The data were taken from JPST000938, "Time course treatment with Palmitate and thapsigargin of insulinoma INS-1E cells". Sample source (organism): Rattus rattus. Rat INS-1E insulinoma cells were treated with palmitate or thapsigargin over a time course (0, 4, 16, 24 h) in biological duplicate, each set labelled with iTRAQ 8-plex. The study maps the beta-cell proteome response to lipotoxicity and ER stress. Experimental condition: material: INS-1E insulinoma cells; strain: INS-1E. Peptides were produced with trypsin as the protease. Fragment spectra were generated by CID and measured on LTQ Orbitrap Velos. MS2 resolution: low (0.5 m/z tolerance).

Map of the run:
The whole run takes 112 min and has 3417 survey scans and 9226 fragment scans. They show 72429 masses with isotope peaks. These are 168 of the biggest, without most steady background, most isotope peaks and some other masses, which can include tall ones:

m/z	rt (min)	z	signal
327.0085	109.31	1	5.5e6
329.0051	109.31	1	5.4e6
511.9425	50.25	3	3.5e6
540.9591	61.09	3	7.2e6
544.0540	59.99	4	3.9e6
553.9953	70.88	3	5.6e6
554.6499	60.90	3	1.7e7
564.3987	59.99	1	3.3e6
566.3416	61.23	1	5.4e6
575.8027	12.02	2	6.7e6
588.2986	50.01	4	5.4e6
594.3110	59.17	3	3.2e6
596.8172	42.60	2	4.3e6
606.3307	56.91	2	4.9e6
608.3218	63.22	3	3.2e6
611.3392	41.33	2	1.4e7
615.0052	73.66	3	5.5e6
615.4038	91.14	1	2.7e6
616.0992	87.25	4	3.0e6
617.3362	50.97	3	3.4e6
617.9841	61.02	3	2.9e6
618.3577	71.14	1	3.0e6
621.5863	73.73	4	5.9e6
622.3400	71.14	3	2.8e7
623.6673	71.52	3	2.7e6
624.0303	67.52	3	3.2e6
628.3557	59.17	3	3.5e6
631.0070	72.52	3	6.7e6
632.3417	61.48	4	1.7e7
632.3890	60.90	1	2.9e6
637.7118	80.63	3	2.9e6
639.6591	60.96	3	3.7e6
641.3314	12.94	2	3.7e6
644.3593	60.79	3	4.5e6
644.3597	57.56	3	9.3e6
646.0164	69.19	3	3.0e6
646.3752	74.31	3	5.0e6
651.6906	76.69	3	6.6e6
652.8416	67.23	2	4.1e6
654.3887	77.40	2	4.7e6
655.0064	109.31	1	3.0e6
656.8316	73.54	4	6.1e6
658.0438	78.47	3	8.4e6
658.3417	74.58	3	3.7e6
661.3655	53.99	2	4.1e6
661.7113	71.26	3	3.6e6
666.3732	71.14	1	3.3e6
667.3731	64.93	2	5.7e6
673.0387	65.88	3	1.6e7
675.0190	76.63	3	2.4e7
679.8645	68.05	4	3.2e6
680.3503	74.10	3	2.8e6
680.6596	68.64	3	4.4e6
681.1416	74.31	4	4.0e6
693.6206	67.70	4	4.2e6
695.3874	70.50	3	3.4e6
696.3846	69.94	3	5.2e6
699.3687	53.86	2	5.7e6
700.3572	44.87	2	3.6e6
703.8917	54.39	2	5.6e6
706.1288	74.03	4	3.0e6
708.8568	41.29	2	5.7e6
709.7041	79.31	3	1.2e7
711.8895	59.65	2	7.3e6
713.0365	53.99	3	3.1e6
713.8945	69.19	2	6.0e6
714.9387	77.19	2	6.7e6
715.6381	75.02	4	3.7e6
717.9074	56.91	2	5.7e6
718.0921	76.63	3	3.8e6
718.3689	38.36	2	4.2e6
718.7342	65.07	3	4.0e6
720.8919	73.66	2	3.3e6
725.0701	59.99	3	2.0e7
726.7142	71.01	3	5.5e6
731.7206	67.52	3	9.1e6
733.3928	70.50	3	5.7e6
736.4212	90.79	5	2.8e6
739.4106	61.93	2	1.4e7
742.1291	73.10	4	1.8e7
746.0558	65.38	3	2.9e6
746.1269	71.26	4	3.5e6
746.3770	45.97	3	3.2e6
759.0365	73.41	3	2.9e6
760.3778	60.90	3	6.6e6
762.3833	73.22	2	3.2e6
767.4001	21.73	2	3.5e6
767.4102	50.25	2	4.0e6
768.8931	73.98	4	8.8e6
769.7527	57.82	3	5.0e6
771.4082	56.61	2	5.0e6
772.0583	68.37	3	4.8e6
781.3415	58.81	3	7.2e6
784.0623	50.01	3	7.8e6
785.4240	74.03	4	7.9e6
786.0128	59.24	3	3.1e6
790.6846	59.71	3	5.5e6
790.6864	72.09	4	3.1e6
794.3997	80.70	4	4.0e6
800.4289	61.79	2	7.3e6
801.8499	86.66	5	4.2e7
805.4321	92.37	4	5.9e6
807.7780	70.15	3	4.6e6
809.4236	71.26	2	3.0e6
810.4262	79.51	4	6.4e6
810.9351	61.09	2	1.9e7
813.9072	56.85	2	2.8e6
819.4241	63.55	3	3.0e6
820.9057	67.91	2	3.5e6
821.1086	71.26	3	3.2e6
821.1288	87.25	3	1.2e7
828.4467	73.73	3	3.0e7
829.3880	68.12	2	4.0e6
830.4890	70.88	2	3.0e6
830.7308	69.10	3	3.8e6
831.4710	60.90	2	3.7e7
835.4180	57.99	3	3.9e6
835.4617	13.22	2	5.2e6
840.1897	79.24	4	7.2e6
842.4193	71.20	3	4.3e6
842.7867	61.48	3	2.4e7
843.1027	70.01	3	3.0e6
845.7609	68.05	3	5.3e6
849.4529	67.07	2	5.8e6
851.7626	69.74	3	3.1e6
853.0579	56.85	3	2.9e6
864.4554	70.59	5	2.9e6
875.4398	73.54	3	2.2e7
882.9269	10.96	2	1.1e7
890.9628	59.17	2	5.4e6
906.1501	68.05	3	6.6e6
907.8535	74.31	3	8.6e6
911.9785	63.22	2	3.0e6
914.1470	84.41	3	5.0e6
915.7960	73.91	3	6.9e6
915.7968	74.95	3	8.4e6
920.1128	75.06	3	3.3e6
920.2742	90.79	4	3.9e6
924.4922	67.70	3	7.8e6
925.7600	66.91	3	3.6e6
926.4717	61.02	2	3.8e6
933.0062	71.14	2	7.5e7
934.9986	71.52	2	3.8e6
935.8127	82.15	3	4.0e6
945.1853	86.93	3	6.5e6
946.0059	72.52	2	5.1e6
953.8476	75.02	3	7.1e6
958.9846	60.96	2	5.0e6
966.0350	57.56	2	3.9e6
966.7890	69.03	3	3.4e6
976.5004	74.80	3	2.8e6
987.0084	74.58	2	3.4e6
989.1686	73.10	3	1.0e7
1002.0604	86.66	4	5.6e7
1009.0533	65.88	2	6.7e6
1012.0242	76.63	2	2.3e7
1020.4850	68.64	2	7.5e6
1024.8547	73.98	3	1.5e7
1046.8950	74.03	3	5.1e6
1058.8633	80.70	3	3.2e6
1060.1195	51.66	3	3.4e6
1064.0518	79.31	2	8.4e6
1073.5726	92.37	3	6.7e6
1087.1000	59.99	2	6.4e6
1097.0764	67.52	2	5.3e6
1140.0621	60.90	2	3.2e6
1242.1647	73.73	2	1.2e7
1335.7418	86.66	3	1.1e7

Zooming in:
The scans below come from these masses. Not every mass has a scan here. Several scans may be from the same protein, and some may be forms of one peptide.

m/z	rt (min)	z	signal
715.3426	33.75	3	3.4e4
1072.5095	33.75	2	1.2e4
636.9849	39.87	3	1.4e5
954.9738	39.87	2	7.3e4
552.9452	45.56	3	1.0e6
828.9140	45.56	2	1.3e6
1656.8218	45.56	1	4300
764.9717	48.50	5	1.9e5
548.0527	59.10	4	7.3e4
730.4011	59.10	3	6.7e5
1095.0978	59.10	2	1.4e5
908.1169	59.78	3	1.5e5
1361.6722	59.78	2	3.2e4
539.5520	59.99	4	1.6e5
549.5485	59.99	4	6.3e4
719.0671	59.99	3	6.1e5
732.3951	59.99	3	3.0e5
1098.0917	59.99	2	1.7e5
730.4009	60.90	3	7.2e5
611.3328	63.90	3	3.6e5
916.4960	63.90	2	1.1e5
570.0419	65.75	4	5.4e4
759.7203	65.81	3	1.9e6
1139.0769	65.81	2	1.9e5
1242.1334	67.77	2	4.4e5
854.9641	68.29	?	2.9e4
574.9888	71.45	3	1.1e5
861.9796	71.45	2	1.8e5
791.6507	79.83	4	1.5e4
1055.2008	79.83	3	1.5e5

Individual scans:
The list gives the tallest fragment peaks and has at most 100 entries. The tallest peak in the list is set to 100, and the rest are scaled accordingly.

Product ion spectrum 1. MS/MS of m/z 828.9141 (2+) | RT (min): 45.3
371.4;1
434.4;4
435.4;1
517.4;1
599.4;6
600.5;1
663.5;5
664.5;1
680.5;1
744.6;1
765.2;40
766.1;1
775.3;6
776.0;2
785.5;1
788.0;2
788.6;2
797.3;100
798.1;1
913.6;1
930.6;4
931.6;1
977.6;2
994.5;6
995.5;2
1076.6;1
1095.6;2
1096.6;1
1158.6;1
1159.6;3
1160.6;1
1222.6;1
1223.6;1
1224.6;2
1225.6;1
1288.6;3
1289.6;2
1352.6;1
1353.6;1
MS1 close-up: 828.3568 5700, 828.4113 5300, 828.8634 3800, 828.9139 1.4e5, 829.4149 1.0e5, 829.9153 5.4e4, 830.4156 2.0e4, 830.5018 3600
Top candidate: [iTRAQ8plex]-EM[Oxidation]VQADVELM[Oxidation]R, probability 0.90
Source protein: GDP-mannose 4,6 dehydratase (Gmds, F7FFK9, Rattus norvegicus)
Fragment annotation:
b1: 434.4
y5: 663.5
y5 iso1: 664.5
b6: 994.5
b6 iso1: 995.5

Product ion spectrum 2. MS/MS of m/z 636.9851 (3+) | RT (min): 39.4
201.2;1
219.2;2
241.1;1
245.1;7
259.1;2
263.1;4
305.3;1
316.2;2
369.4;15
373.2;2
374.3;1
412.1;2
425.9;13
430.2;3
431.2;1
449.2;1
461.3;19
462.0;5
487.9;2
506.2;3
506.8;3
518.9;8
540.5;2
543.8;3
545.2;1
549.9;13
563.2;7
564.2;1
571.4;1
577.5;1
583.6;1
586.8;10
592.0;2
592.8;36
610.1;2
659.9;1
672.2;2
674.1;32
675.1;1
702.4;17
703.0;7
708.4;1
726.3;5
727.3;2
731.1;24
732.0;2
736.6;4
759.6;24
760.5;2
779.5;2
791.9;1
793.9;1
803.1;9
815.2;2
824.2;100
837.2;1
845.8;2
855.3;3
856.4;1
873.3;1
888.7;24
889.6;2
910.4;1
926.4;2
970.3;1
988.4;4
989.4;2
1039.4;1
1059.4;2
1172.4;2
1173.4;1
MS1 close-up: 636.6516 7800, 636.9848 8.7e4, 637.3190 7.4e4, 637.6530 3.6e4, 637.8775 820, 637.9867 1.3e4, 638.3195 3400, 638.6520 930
Top candidate: [iTRAQ8plex]-K[iTRAQ8plex]LADM[Oxidation]YGGGEED, probability 0.99
Source protein: Cadherin-1 (Cdh1, Q9R0T4, Rattus norvegicus)
Fragment annotation:
y2-H2O: 245.1
y2: 263.1
b1++: 369.4
b2++: 425.9
b3++: 461.3
y5: 506.2
b4++: 518.9
y6: 563.2
y6 iso1: 564.2
b5++: 592.8
b6++: 674.1
b7++: 702.4
y7: 726.3
y7 iso1: 727.3
b8++: 731.1
b9++: 759.6
b10++: 824.2
y8-H2O: 855.3
y8-H2O iso1: 856.4
b11++: 888.7
y9: 988.4
y9 iso1: 989.4
y11: 1172.4
y11 iso1: 1173.4

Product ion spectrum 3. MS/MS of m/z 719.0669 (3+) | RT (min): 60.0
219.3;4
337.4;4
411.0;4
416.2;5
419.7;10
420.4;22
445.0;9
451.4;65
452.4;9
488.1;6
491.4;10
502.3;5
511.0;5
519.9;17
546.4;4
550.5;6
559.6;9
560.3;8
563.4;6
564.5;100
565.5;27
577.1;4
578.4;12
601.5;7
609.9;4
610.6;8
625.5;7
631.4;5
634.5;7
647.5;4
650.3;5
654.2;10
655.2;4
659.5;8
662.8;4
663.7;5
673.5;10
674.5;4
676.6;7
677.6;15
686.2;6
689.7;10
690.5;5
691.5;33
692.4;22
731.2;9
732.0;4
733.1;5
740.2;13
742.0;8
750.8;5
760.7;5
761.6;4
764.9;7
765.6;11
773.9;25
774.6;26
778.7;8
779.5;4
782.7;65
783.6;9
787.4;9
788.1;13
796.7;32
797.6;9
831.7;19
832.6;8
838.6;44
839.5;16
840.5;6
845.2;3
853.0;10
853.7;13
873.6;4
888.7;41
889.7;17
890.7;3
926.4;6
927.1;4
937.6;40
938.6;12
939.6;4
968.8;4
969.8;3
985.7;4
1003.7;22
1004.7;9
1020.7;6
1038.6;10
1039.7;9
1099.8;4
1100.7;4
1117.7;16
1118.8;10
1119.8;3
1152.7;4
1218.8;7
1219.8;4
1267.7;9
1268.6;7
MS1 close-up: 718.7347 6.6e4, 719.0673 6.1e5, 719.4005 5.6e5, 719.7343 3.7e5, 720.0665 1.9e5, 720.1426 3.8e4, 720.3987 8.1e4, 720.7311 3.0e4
Top candidate: [iTRAQ8plex]-DASLM[Oxidation]VTNDGAT[Dehydrated]ILK[iTRAQ8plex], probability 0.75
Source protein: T-complex protein 1 subunit beta (Cct2, Q5XIM9, Rattus norvegicus), if the peptide is right
Fragment annotation:
b1: 420.4
y6++: 445.0
y1: 451.4
y1 iso1: 452.4
b2: 491.4
y7++: 502.3
b7++: 519.9
y8++: 559.6
y2: 564.5
y2 iso1: 565.5
b3: 578.4
y9++: 609.9
b9++: 634.5
y10++ or y3-H2O: 659.5
b4-H2O: 673.5
b4-H2O iso1: 674.5
y3: 677.6
b11-H2O++: 689.7
b4: 691.5
b12-H2O++: 731.2
y11++: 733.1
b12++: 740.2
y4: 760.7
b13++: 796.7
y5: 831.7
y5 iso1: 832.6
b5: 838.6
b5 iso1: 839.5
b14++: 853.0
y6: 888.7
y6 iso1: 889.7
b6: 937.6
b6 iso1: 938.6
y7-H2O: 985.7
y7: 1003.7
y7 iso1: 1004.7
b7: 1038.6
y8-H2O: 1099.8
y8-NH3: 1100.7
y8: 1117.7
y8 iso1: 1118.8
b8: 1152.7
y9: 1218.8
y9 iso1: 1219.8
b9: 1267.7
b9 iso1: 1268.6

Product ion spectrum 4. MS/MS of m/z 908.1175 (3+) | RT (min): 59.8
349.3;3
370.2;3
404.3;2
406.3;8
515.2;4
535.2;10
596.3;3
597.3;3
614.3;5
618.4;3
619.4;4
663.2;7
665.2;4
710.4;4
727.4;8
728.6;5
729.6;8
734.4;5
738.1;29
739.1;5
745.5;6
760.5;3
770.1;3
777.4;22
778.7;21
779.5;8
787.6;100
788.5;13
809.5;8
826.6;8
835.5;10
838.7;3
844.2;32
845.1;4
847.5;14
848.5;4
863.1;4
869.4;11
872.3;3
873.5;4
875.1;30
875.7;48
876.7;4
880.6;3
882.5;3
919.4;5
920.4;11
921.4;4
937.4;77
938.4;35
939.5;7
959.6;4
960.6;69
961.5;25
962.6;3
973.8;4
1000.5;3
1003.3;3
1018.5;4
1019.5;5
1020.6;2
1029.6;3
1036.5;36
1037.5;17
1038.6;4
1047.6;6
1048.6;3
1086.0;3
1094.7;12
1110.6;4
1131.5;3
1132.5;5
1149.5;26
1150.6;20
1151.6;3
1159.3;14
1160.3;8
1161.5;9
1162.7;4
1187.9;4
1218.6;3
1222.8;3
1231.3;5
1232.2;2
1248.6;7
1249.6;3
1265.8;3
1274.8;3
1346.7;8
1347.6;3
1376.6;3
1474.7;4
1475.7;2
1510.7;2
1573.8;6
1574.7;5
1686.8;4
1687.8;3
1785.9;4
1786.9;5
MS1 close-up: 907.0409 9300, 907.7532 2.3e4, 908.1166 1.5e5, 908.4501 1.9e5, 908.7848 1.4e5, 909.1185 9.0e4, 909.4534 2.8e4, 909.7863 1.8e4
Top candidate: [iTRAQ8plex]-GEQDLISNGQQVLVC[Carbamidomethyl]NQEGSSR, probability 0.99
Source protein: ATP-dependent (S)-NAD(P)H-hydrate dehydratase (Naxd, D4AAT7, Rattus norvegicus)
Fragment annotation:
y3: 349.3
y4: 406.3
y5: 535.2
b3: 619.4
y6: 663.2
b4: 734.4
b11++: 738.1
y7: 777.4
b12-H2O++: 778.7
b12++: 787.6
b13++: 844.2
b5: 847.5
b5 iso1: 848.5
y8-H2O: 919.4
y8-NH3: 920.4
y8-NH3 iso1: 921.4
y8: 937.4
b6: 960.6
b6 iso1: 961.5
y9-H2O: 1018.5
y9-NH3: 1019.5
y9-NH3 iso1: 1020.6
b7-H2O: 1029.6
y9: 1036.5
y9 iso1: 1037.5
b7: 1047.6
b7 iso1: 1048.6
b17++: 1094.7
y10: 1149.5
y10 iso1: 1150.6
b18++: 1159.3
b8: 1161.5
b8 iso1: 1162.7
b9: 1218.6
b20++: 1231.3
y11: 1248.6
y11 iso1: 1249.6
b21++: 1274.8
b10: 1346.7
b10 iso1: 1347.6
y12: 1376.6
b11: 1474.7
b11 iso1: 1475.7
b12: 1573.8
b12 iso1: 1574.7
b13: 1686.8
b13 iso1: 1687.8
b14: 1785.9

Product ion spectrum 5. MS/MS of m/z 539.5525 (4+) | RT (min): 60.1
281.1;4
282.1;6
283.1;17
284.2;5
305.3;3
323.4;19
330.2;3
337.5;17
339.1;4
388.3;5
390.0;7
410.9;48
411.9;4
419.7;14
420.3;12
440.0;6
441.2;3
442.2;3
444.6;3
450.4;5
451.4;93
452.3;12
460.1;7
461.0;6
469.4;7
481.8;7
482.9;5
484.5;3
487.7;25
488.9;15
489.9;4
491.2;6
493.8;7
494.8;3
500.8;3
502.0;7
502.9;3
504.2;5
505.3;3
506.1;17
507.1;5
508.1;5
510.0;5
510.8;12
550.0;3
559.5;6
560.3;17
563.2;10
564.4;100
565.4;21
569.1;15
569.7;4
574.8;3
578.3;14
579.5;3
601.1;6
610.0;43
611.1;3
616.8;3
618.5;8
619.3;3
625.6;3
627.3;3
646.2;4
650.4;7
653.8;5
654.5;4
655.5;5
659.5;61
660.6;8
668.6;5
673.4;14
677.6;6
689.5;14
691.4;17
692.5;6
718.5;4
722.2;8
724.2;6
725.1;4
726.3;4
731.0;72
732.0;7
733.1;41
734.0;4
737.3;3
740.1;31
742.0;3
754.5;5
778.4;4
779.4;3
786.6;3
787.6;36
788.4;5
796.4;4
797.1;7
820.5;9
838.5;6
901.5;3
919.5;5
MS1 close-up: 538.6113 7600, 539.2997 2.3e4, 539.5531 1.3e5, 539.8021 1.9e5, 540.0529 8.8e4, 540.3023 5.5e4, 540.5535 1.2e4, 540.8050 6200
Top candidate: [iTRAQ8plex]-DAS[Dehydrated]LM[Oxidation]VTNDGATILK[iTRAQ8plex], probability 0.40; else [iTRAQ8plex]-DASLM[Oxidation]VT[Dehydrated]NDGATILK[iTRAQ8plex], probability 0.25; else [iTRAQ8plex]-DASLM[Oxidation]VTND[Dehydrated]GATILK[iTRAQ8plex], probability 0.10; else [iTRAQ8plex]-D[Dehydrated]ASLM[Oxidation]VTNDGATILK[iTRAQ8plex], probability 0.10
Source protein: T-complex protein 1 subunit beta (Cct2, Q5XIM9, Rattus norvegicus)
Fragment annotation (best match):
y2++: 283.1
b4++: 337.5
b5++: 410.9
b1: 420.3
y1: 451.4
y1 iso1: 452.3
b2: 491.2
b7++: 510.8
b3: 560.3
y2: 564.4
y2 iso1: 565.4
y3-H2O: 659.5
y3-H2O iso1: 660.6
b4: 673.4
b11++: 689.5
b12-H2O++: 731.0
b12++: 740.1
b13-H2O++: 787.6
b5: 820.5
b6: 919.5

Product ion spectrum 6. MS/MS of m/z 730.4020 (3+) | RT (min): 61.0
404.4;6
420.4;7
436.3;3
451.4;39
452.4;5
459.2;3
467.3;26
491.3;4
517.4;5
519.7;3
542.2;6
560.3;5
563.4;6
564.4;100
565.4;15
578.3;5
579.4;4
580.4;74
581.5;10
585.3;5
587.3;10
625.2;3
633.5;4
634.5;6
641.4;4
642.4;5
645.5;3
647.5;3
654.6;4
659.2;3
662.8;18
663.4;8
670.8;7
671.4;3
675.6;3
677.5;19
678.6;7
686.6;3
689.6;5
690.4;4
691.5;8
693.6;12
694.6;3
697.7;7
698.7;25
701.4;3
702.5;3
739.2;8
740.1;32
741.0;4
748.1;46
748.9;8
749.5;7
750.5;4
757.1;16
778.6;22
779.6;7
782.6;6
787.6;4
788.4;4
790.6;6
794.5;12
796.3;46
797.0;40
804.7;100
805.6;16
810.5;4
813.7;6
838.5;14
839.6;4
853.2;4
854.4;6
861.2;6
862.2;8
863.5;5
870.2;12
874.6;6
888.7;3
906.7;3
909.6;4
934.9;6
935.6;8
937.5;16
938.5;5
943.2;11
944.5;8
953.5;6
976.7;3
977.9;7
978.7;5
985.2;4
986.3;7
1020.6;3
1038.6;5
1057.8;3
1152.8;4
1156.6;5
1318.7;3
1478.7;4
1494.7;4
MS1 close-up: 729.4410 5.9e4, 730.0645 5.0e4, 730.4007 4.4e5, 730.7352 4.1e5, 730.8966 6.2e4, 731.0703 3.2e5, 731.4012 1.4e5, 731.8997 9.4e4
Top candidate: [iTRAQ8plex]-DASLM[Dioxidation]VTNDGATILK[iTRAQ8plex], probability 0.90
Source protein: T-complex protein 1 subunit beta (Cct2, Q5XIM9, Rattus norvegicus)
Fragment annotation:
b1: 420.4
y1: 451.4
y1 iso1: 452.4
b2: 491.3
y2: 564.4
y2 iso1: 565.4
b3: 578.3
y3: 677.5
y3 iso1: 678.6
b4: 691.5
b12-H2O++: 748.1
b12++: 757.1
y4: 778.6
y4 iso1: 779.6
b13-H2O++: 804.7
b5: 854.4
b14++: 870.2
y6: 906.7
b6: 953.5

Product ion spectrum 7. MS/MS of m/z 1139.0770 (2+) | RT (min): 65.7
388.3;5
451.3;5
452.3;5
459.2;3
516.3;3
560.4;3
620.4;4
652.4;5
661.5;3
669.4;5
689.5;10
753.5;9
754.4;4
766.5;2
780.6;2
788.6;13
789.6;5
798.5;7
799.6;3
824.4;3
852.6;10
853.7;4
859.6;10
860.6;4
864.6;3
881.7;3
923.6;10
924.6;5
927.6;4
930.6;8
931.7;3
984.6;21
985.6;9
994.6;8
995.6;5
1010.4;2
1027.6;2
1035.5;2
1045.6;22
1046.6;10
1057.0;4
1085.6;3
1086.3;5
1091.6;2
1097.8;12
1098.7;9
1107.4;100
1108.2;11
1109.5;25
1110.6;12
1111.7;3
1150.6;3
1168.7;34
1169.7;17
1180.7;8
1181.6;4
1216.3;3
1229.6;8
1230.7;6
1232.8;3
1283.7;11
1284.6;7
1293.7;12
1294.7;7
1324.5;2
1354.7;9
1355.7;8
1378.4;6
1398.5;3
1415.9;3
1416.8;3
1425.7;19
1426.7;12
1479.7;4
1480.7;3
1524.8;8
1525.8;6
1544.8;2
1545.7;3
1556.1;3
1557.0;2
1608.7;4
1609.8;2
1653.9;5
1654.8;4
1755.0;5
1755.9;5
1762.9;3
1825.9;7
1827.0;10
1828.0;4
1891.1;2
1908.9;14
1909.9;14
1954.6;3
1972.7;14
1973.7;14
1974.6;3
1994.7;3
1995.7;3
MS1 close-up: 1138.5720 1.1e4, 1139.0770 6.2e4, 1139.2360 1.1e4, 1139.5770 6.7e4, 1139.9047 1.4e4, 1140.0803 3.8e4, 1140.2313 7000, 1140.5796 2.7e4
Top candidate: [iTRAQ8plex]-M[Oxidation]ATEVAADALGEEW[Dioxidation]K[iTRAQ8plex], probability 0.90
Source protein: Small ribosomal subunit protein eS6 (Rps6, P62755, Rattus norvegicus)
Fragment annotation:
y1: 451.3
b1: 452.3
y2-NH3: 652.4
y2: 669.4
b4: 753.5
b4 iso1: 754.4
y3: 798.5
y3 iso1: 799.6
b5: 852.6
b5 iso1: 853.7
b6: 923.6
b6 iso1: 924.6
y4: 927.6
y5: 984.6
y5 iso1: 985.6
b7: 994.6
b7 iso1: 995.6
b8-H2O: 1091.6
b8: 1109.5
b8 iso1: 1110.6
y7-H2O: 1150.6
y7: 1168.7
y7 iso1: 1169.7
b9: 1180.7
b9 iso1: 1181.6
y8: 1283.7
y8 iso1: 1284.6
b10: 1293.7
b10 iso1: 1294.7
y9: 1354.7
y9 iso1: 1355.7
y10: 1425.7
y10 iso1: 1426.7
b12: 1479.7
b12 iso1: 1480.7
y11: 1524.8
y11 iso1: 1525.8
b13: 1608.7
b13 iso1: 1609.8
y12: 1653.9
y12 iso1: 1654.8
y13: 1755.0
y13 iso1: 1755.9
y14: 1825.9
b14: 1827.0
b14 iso1: 1828.0

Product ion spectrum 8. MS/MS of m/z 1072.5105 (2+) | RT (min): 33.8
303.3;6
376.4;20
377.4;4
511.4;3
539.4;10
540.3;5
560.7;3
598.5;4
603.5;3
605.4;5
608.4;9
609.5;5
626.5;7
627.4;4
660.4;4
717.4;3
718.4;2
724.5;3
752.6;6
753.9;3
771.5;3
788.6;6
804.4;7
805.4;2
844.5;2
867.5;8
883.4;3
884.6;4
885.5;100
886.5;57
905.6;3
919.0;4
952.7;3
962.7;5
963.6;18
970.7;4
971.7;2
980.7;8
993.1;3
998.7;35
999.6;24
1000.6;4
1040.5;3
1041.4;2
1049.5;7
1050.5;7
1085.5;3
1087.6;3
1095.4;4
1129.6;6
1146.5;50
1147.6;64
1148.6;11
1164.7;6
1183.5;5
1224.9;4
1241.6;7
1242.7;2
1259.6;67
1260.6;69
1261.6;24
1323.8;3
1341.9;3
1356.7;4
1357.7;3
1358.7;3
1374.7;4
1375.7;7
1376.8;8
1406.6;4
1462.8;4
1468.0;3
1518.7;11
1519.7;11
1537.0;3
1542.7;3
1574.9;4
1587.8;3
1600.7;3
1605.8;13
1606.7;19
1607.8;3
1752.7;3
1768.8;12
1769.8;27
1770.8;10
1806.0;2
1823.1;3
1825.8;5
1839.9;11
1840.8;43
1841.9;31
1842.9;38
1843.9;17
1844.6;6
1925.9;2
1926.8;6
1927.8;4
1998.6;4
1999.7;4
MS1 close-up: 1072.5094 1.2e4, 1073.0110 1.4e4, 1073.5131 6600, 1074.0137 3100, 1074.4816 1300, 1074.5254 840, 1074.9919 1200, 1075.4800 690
Top candidate: [iTRAQ8plex]-AYSGSDLPSGTSGGGGADGAR, probability 0.99
Source protein: RING-type E3 ubiquitin transferase (Znrf2, A0ABK0LSC4, Rattus norvegicus)
Fragment annotation:
y3: 303.3
b1: 376.4
b1 iso1: 377.4
a2: 511.4
b2: 539.4
b2 iso1: 540.3
a3: 598.5
y7: 603.5
b3-H2O: 608.4
b3-H2O iso1: 609.5
b3: 626.5
y8: 660.4
y9: 717.4
b5-H2O: 752.6
y10: 804.4
y10 iso1: 805.4
b6-H2O: 867.5
b6: 885.5
b6 iso1: 886.5
y11: 905.6
b7-H2O: 980.7
b7: 998.7
b7 iso1: 999.6
y13: 1049.5
y14-NH3: 1129.6
y14: 1146.5
b9-H2O: 1164.7
y15-H2O: 1241.6
y15: 1259.6
y16-H2O: 1356.7
y16: 1374.7
y18: 1518.7
y18 iso1: 1519.7
y19-H2O: 1587.8
y19: 1605.8
y20: 1768.8

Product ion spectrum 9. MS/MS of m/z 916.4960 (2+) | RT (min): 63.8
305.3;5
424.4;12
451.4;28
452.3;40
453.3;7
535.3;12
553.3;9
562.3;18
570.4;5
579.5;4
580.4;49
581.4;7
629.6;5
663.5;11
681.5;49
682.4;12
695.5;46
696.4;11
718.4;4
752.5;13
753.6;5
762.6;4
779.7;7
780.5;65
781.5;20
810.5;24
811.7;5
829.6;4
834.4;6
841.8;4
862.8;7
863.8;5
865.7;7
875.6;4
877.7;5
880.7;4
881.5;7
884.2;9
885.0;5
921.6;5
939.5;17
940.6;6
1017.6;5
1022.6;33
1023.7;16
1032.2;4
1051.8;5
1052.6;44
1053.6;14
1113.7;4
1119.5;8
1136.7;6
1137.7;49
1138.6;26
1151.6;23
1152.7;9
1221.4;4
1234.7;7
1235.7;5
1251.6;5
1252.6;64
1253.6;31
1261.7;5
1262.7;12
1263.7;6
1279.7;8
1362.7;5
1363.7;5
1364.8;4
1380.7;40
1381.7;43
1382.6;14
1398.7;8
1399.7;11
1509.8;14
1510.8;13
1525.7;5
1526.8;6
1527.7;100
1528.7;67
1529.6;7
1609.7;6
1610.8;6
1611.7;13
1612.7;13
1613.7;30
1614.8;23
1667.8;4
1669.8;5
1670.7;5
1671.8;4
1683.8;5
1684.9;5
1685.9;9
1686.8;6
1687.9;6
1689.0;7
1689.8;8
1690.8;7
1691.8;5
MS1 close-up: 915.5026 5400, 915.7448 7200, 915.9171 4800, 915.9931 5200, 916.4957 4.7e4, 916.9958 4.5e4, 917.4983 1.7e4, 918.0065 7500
Top candidate: [iTRAQ8plex]-FTQVLEDDEK[iTRAQ8plex], probability 0.99
Source protein: Sister chromatid cohesion protein PDS5 homolog B (Pds5b, Q6TRW4, Rattus norvegicus)
Fragment annotation:
a1: 424.4
y1: 451.4
b1: 452.3
b1 iso1: 453.3
b2-H2O: 535.3
b2: 553.3
y2-H2O: 562.3
y2: 580.4
y2 iso1: 581.4
b3-H2O: 663.5
b3: 681.5
b3 iso1: 682.4
y3: 695.5
y3 iso1: 696.4
a4: 752.5
b4-H2O: 762.6
b4: 780.5
b4 iso1: 781.5
y4: 810.5
y4 iso1: 811.7
b5-H2O: 875.6
y5: 939.5
y5 iso1: 940.6
b6: 1022.6
b6 iso1: 1023.7
y6: 1052.6
y6 iso1: 1053.6
b7: 1137.7
b7 iso1: 1138.6
y7: 1151.6
y7 iso1: 1152.7
b8-H2O: 1234.7
b8: 1252.6
b8 iso1: 1253.6
y8-H2O: 1261.7
y8-NH3: 1262.7
y8-NH3 iso1: 1263.7
y8: 1279.7
y9-H2O: 1362.7
y9: 1380.7
b9: 1381.7
b9 iso1: 1382.6

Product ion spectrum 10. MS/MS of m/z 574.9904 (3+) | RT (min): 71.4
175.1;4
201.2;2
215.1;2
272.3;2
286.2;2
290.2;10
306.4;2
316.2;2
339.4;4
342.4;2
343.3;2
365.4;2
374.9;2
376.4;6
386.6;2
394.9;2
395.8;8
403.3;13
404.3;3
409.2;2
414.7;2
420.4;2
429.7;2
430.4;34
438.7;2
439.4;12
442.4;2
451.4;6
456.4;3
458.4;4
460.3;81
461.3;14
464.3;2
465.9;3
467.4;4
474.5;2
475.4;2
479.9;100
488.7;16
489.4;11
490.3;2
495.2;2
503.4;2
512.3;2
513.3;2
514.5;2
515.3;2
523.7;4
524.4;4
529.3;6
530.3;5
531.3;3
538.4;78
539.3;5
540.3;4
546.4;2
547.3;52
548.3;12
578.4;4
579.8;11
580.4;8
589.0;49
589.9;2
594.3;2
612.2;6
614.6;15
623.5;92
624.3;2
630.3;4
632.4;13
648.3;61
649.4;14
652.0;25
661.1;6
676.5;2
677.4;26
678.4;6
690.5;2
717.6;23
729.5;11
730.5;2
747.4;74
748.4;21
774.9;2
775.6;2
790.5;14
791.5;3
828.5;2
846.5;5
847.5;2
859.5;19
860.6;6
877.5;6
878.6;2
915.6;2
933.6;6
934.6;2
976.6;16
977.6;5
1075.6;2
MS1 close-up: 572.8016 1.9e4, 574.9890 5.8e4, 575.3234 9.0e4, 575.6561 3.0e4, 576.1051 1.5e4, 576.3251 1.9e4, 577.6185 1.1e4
Top candidate: [iTRAQ8plex]-DTGVISVVTSGLDR, probability 0.99
Source protein: Cadherin-1 (Cdh1, Q9R0T4, Rattus norvegicus)
Fragment annotation:
y1: 175.1
y2: 290.2
b5++: 395.8
y3: 403.3
y3 iso1: 404.3
b1: 420.4
b6++: 439.4
y4: 460.3
y4 iso1: 461.3
y9++: 467.4
b7-H2O++: 479.9
b7++: 488.7
y10++: 523.7
b8++: 538.4
y5: 547.3
y5 iso1: 548.3
b3: 578.4
b9-H2O++: 579.8
b9++: 589.0
b10-H2O++: 623.5
b10++: 632.4
y6: 648.3
y6 iso1: 649.4
b11-H2O++: 652.0
b11++: 661.1
b4: 677.4
b4 iso1: 678.4
b12++: 717.6
y7-H2O: 729.5
y7-H2O iso1: 730.5
y7: 747.4
y7 iso1: 748.4
b5: 790.5
b5 iso1: 791.5
y8-H2O: 828.5
y8: 846.5
y8 iso1: 847.5
b6-H2O: 859.5
b6-H2O iso1: 860.6
b6: 877.5
b6 iso1: 878.6
y9-H2O: 915.6
y9: 933.6
y9 iso1: 934.6
b7: 976.6
b7 iso1: 977.6
b8: 1075.6

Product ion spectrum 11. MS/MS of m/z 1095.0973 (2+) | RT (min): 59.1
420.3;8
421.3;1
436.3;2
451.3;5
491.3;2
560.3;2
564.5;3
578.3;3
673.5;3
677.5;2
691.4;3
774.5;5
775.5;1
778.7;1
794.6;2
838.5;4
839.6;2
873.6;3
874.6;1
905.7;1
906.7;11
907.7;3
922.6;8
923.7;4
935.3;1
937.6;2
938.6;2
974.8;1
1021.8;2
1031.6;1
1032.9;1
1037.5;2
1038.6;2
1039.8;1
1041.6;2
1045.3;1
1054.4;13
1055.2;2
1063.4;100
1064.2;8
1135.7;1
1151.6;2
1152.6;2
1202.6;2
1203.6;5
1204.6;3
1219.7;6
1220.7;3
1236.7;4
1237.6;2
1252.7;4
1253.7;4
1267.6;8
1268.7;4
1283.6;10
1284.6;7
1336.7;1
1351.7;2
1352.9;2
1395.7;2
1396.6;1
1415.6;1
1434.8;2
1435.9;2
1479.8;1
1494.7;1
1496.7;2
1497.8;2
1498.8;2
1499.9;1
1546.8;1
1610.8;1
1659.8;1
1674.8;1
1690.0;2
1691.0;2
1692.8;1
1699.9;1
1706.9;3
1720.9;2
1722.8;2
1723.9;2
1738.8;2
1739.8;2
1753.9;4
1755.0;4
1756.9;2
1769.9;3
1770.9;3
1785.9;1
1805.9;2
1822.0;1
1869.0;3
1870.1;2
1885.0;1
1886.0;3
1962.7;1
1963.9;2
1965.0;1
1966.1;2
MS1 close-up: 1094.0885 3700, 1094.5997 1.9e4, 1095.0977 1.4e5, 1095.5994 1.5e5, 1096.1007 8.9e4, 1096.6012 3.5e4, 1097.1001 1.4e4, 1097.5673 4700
The same neutral mass as scan 6, in a different charge state, but 2 min earlier. Shared peaks include that scan's b1, b2, b3, b4, y1, y2 and y6.
Top candidate: [iTRAQ8plex]-DASLM[Dioxidation]VTNDGATILK[iTRAQ8plex], probability 0.90
Source protein: T-complex protein 1 subunit beta (Cct2, Q5XIM9, Rattus norvegicus)
Fragment annotation:
b1: 420.3
b1 iso1: 421.3
y1: 451.3
b2: 491.3
y2: 564.5
b3: 578.3
b4-H2O: 673.5
b4: 691.4
y6: 906.7
y6 iso1: 907.7
b7-NH3: 1037.5
b7-NH3 iso1: 1038.6
b7: 1054.4
b8-NH3: 1151.6
y9-NH3: 1219.7
y9-NH3 iso1: 1220.7
y9: 1236.7
y9 iso1: 1237.6
b9: 1283.6
b9 iso1: 1284.6
y11: 1498.8
y11 iso1: 1499.9
b14: 1738.8
b14 iso1: 1739.8
y14: 1769.9
y14 iso1: 1770.9

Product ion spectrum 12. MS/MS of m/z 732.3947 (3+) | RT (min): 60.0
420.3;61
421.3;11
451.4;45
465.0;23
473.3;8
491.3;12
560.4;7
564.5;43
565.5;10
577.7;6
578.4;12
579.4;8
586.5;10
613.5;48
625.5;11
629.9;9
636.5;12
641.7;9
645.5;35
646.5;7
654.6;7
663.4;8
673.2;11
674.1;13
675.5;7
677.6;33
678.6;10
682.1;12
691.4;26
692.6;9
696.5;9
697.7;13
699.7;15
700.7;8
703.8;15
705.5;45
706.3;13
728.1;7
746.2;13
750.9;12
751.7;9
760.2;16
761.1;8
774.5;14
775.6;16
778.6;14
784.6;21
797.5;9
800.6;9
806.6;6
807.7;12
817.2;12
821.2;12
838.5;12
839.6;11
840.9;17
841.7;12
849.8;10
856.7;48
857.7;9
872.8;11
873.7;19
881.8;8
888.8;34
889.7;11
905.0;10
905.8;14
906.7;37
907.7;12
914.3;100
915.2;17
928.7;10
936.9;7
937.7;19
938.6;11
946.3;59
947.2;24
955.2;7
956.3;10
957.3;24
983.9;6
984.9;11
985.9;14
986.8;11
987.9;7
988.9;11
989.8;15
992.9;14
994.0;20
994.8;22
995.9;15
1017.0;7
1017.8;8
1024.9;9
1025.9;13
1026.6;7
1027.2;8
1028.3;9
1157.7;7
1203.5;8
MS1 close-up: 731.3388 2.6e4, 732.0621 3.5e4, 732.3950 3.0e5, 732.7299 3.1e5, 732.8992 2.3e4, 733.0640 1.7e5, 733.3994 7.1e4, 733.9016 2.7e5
Relative to scan 6, this peptide measures about 5.98 Da heavier. The peaks in common include that scan's b2, b3, b4, y1, y2, y3, y4 and y6. Moved by the same mass, divided by the ion's charge: scan 6's b12++ to 760.2.
Top candidate: [iTRAQ8plex]-DASLM[Oxidation]VTNDGATILK[iTRAQ8plex] with a sodium ion in place of a proton (+21.982 Da); the site is not settled, probability 0.90
Source protein: T-complex protein 1 subunit beta (Cct2, Q5XIM9, Rattus norvegicus)
Fragment annotation:
b1: 420.3
b1 iso1: 421.3
y1: 451.4
b2-H2O: 473.3
b2: 491.3
b3-H2O: 560.4
y2: 564.5
y2 iso1: 565.5
b3: 578.4
y9++: 629.9
b9++: 645.5
b10++: 674.1
y3: 677.6
y3 iso1: 678.6
b4: 691.4
b4 iso1: 692.6
b12++: 760.2
y4: 778.6
b5: 838.5
y14++: 888.8
y6: 906.7
y6 iso1: 907.7
y7-NH3: 1026.6
y8: 1157.7

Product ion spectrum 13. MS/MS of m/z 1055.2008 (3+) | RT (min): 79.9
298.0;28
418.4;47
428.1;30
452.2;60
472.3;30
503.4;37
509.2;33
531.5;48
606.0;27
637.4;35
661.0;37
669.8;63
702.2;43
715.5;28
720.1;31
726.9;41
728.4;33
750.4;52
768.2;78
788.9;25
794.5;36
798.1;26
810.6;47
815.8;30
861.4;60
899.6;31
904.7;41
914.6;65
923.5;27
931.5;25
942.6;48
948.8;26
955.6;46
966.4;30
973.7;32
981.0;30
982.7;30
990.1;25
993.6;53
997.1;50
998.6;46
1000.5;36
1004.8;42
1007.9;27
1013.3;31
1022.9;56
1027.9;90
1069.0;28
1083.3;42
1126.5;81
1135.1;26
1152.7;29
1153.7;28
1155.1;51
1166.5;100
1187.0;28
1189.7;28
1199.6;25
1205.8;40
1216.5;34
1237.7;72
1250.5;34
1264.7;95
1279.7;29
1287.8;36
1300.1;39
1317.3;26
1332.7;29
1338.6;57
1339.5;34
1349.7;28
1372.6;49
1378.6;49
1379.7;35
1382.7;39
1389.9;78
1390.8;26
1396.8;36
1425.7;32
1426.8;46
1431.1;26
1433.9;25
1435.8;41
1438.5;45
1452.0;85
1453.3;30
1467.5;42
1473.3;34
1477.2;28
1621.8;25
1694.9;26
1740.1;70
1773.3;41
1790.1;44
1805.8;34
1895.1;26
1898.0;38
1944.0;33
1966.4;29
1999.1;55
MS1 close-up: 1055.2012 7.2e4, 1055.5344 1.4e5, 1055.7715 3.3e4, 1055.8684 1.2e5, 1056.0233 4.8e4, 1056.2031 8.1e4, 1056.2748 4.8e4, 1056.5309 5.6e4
Top candidate: [iTRAQ8plex]-LISDAGYQGEITSVSTAC[Carbamidomethyl]QQLEVFSR, probability 0.99
Source protein: Negative elongation factor complex member C/D (Nelfcd, A0A8I6B5Y3, Rattus norvegicus)
Fragment annotation:
b1: 418.4
a2: 503.4
b2: 531.5
y5: 637.4
b4-H2O: 715.5
y6: 750.4
b6: 861.4
b8: 1152.7
y9: 1166.5
y22++: 1216.5
y10: 1237.7
y24++: 1317.3
y11 or b10: 1338.6
b23++: 1378.6
y12: 1425.7
b24++: 1452.0
b13-H2O: 1621.8
y15-H2O: 1694.9

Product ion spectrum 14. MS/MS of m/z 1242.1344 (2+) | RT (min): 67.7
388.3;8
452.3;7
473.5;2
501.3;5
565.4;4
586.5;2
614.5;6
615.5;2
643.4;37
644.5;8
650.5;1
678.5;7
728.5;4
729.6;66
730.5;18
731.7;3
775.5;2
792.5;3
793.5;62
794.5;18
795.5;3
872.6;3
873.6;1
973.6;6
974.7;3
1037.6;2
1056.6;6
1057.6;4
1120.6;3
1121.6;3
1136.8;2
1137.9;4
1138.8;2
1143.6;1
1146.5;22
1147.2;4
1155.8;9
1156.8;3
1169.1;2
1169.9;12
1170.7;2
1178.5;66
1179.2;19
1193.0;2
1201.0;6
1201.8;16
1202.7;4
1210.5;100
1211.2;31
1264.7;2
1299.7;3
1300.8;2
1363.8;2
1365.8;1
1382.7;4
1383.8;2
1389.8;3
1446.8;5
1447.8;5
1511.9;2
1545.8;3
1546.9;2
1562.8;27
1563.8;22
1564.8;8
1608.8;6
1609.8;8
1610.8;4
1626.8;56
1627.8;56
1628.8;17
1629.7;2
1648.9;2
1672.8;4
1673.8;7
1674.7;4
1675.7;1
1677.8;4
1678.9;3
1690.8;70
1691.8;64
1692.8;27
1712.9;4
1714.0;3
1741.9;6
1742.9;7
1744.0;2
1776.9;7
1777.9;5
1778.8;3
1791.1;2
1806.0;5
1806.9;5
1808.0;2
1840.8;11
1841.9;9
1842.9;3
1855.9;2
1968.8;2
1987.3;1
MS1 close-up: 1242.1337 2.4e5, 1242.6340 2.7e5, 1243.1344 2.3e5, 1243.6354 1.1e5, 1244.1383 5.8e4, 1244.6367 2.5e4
Top candidate: [iTRAQ8plex]-M[Oxidation]LLDPM[Dioxidation]GGIVMTNDGNAILR, probability 0.40
Source protein: T-complex protein 1 subunit gamma (Cct3, Q6P502, Rattus norvegicus), if the peptide is right
Fragment annotation:
b1: 452.3
b2: 565.4
y6: 643.4
y6 iso1: 644.5
b3: 678.5
b4-H2O: 775.5
b4: 793.5
b4 iso1: 794.5
y9: 973.6
y9 iso1: 974.7
y12-NH3: 1299.7
y12-NH3 iso1: 1300.8
y16-H2O: 1672.8
y16-NH3: 1673.8
y16-NH3 iso1: 1674.7
y16: 1690.8
y16 iso1: 1691.8
y17: 1806.0
y17 iso1: 1806.9
b14: 1840.8
b14 iso1: 1841.9

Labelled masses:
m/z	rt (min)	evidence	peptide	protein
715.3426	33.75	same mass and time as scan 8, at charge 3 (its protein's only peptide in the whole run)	[iTRAQ8plex]-AYSGSDLPSGTSGGGGADGAR	Znrf2 (rests on one peptide)
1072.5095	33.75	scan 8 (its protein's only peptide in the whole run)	[iTRAQ8plex]-AYSGSDLPSGTSGGGGADGAR	Znrf2 (rests on one peptide)
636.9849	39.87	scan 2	[iTRAQ8plex]-K[iTRAQ8plex]LADM[Oxidation]YGGGEED	Cdh1
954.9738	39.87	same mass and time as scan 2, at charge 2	[iTRAQ8plex]-K[iTRAQ8plex]LADM[Oxidation]YGGGEED	Cdh1
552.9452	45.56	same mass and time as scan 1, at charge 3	[iTRAQ8plex]-EM[Oxidation]VQADVELM[Oxidation]R	Gmds
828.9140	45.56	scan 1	[iTRAQ8plex]-EM[Oxidation]VQADVELM[Oxidation]R	Gmds
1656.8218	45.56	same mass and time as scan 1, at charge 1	[iTRAQ8plex]-EM[Oxidation]VQADVELM[Oxidation]R	Gmds
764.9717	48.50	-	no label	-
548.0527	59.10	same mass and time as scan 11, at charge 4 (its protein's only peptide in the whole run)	[iTRAQ8plex]-DASLM[Dioxidation]VTNDGATILK[iTRAQ8plex]	Cct2 (rests on one peptide)
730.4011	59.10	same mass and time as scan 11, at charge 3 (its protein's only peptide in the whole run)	[iTRAQ8plex]-DASLM[Dioxidation]VTNDGATILK[iTRAQ8plex]	Cct2 (rests on one peptide)
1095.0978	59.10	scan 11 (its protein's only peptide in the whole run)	[iTRAQ8plex]-DASLM[Dioxidation]VTNDGATILK[iTRAQ8plex]	Cct2 (rests on one peptide)
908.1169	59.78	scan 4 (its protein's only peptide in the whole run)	[iTRAQ8plex]-GEQDLISNGQQVLVC[Carbamidomethyl]NQEGSSR	Naxd (rests on one peptide)
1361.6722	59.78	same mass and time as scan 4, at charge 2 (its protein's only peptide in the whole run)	[iTRAQ8plex]-GEQDLISNGQQVLVC[Carbamidomethyl]NQEGSSR	Naxd (rests on one peptide)
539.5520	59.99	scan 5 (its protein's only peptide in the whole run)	[iTRAQ8plex]-DAS[Dehydrated]LM[Oxidation]VTNDGATILK[iTRAQ8plex] (site uncertain)	Cct2 (rests on one peptide)
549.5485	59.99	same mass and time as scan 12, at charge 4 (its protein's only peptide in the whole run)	[iTRAQ8plex]-DASLM[Oxidation]VTNDGATILK[iTRAQ8plex], carrying a sodium ion in place of a proton (+21.982 Da) at an undetermined site	Cct2 (rests on one peptide)
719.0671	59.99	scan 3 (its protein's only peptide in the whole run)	[iTRAQ8plex]-DASLM[Oxidation]VTNDGAT[Dehydrated]ILK[iTRAQ8plex] (uncertain)	Cct2, if the peptide is right (rests on one peptide)
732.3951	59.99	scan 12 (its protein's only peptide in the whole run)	[iTRAQ8plex]-DASLM[Oxidation]VTNDGATILK[iTRAQ8plex], carrying a sodium ion in place of a proton (+21.982 Da) at an undetermined site	Cct2 (rests on one peptide)
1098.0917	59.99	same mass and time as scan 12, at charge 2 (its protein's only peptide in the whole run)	[iTRAQ8plex]-DASLM[Oxidation]VTNDGATILK[iTRAQ8plex] + a sodium ion in place of a proton (+21.982 Da) (site open)	Cct2 (rests on one peptide)
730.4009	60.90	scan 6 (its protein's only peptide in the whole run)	[iTRAQ8plex]-DASLM[Dioxidation]VTNDGATILK[iTRAQ8plex]	Cct2 (rests on one peptide)
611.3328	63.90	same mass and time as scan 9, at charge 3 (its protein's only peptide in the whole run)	[iTRAQ8plex]-FTQVLEDDEK[iTRAQ8plex]	Pds5b (rests on one peptide)
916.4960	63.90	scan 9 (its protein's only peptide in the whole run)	[iTRAQ8plex]-FTQVLEDDEK[iTRAQ8plex]	Pds5b (rests on one peptide)
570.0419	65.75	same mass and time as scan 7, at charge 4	[iTRAQ8plex]-M[Oxidation]ATEVAADALGEEW[Dioxidation]K[iTRAQ8plex]	Rps6
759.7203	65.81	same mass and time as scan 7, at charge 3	[iTRAQ8plex]-M[Oxidation]ATEVAADALGEEW[Dioxidation]K[iTRAQ8plex]	Rps6
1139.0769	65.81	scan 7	[iTRAQ8plex]-M[Oxidation]ATEVAADALGEEW[Dioxidation]K[iTRAQ8plex]	Rps6
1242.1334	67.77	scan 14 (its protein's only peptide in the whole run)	[iTRAQ8plex]-M[Oxidation]LLDPM[Dioxidation]GGIVMTNDGNAILR (only a guess)	Cct3, if the peptide is right (rests on one peptide)
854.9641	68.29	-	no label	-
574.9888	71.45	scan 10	[iTRAQ8plex]-DTGVISVVTSGLDR	Cdh1
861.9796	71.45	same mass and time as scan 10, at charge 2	[iTRAQ8plex]-DTGVISVVTSGLDR	Cdh1
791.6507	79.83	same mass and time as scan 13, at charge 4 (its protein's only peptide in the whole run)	[iTRAQ8plex]-LISDAGYQGEITSVSTAC[Carbamidomethyl]QQLEVFSR	Nelfcd (rests on one peptide)
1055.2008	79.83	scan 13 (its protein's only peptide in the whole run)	[iTRAQ8plex]-LISDAGYQGEITSVSTAC[Carbamidomethyl]QQLEVFSR	Nelfcd (rests on one peptide)

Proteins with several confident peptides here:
- Scans 2 and 10: 2 peptides of Cadherin-1 (Cdh1, Q9R0T4, Rattus norvegicus). These scans cover residues 326-339 and 875-886 of its 886 residues.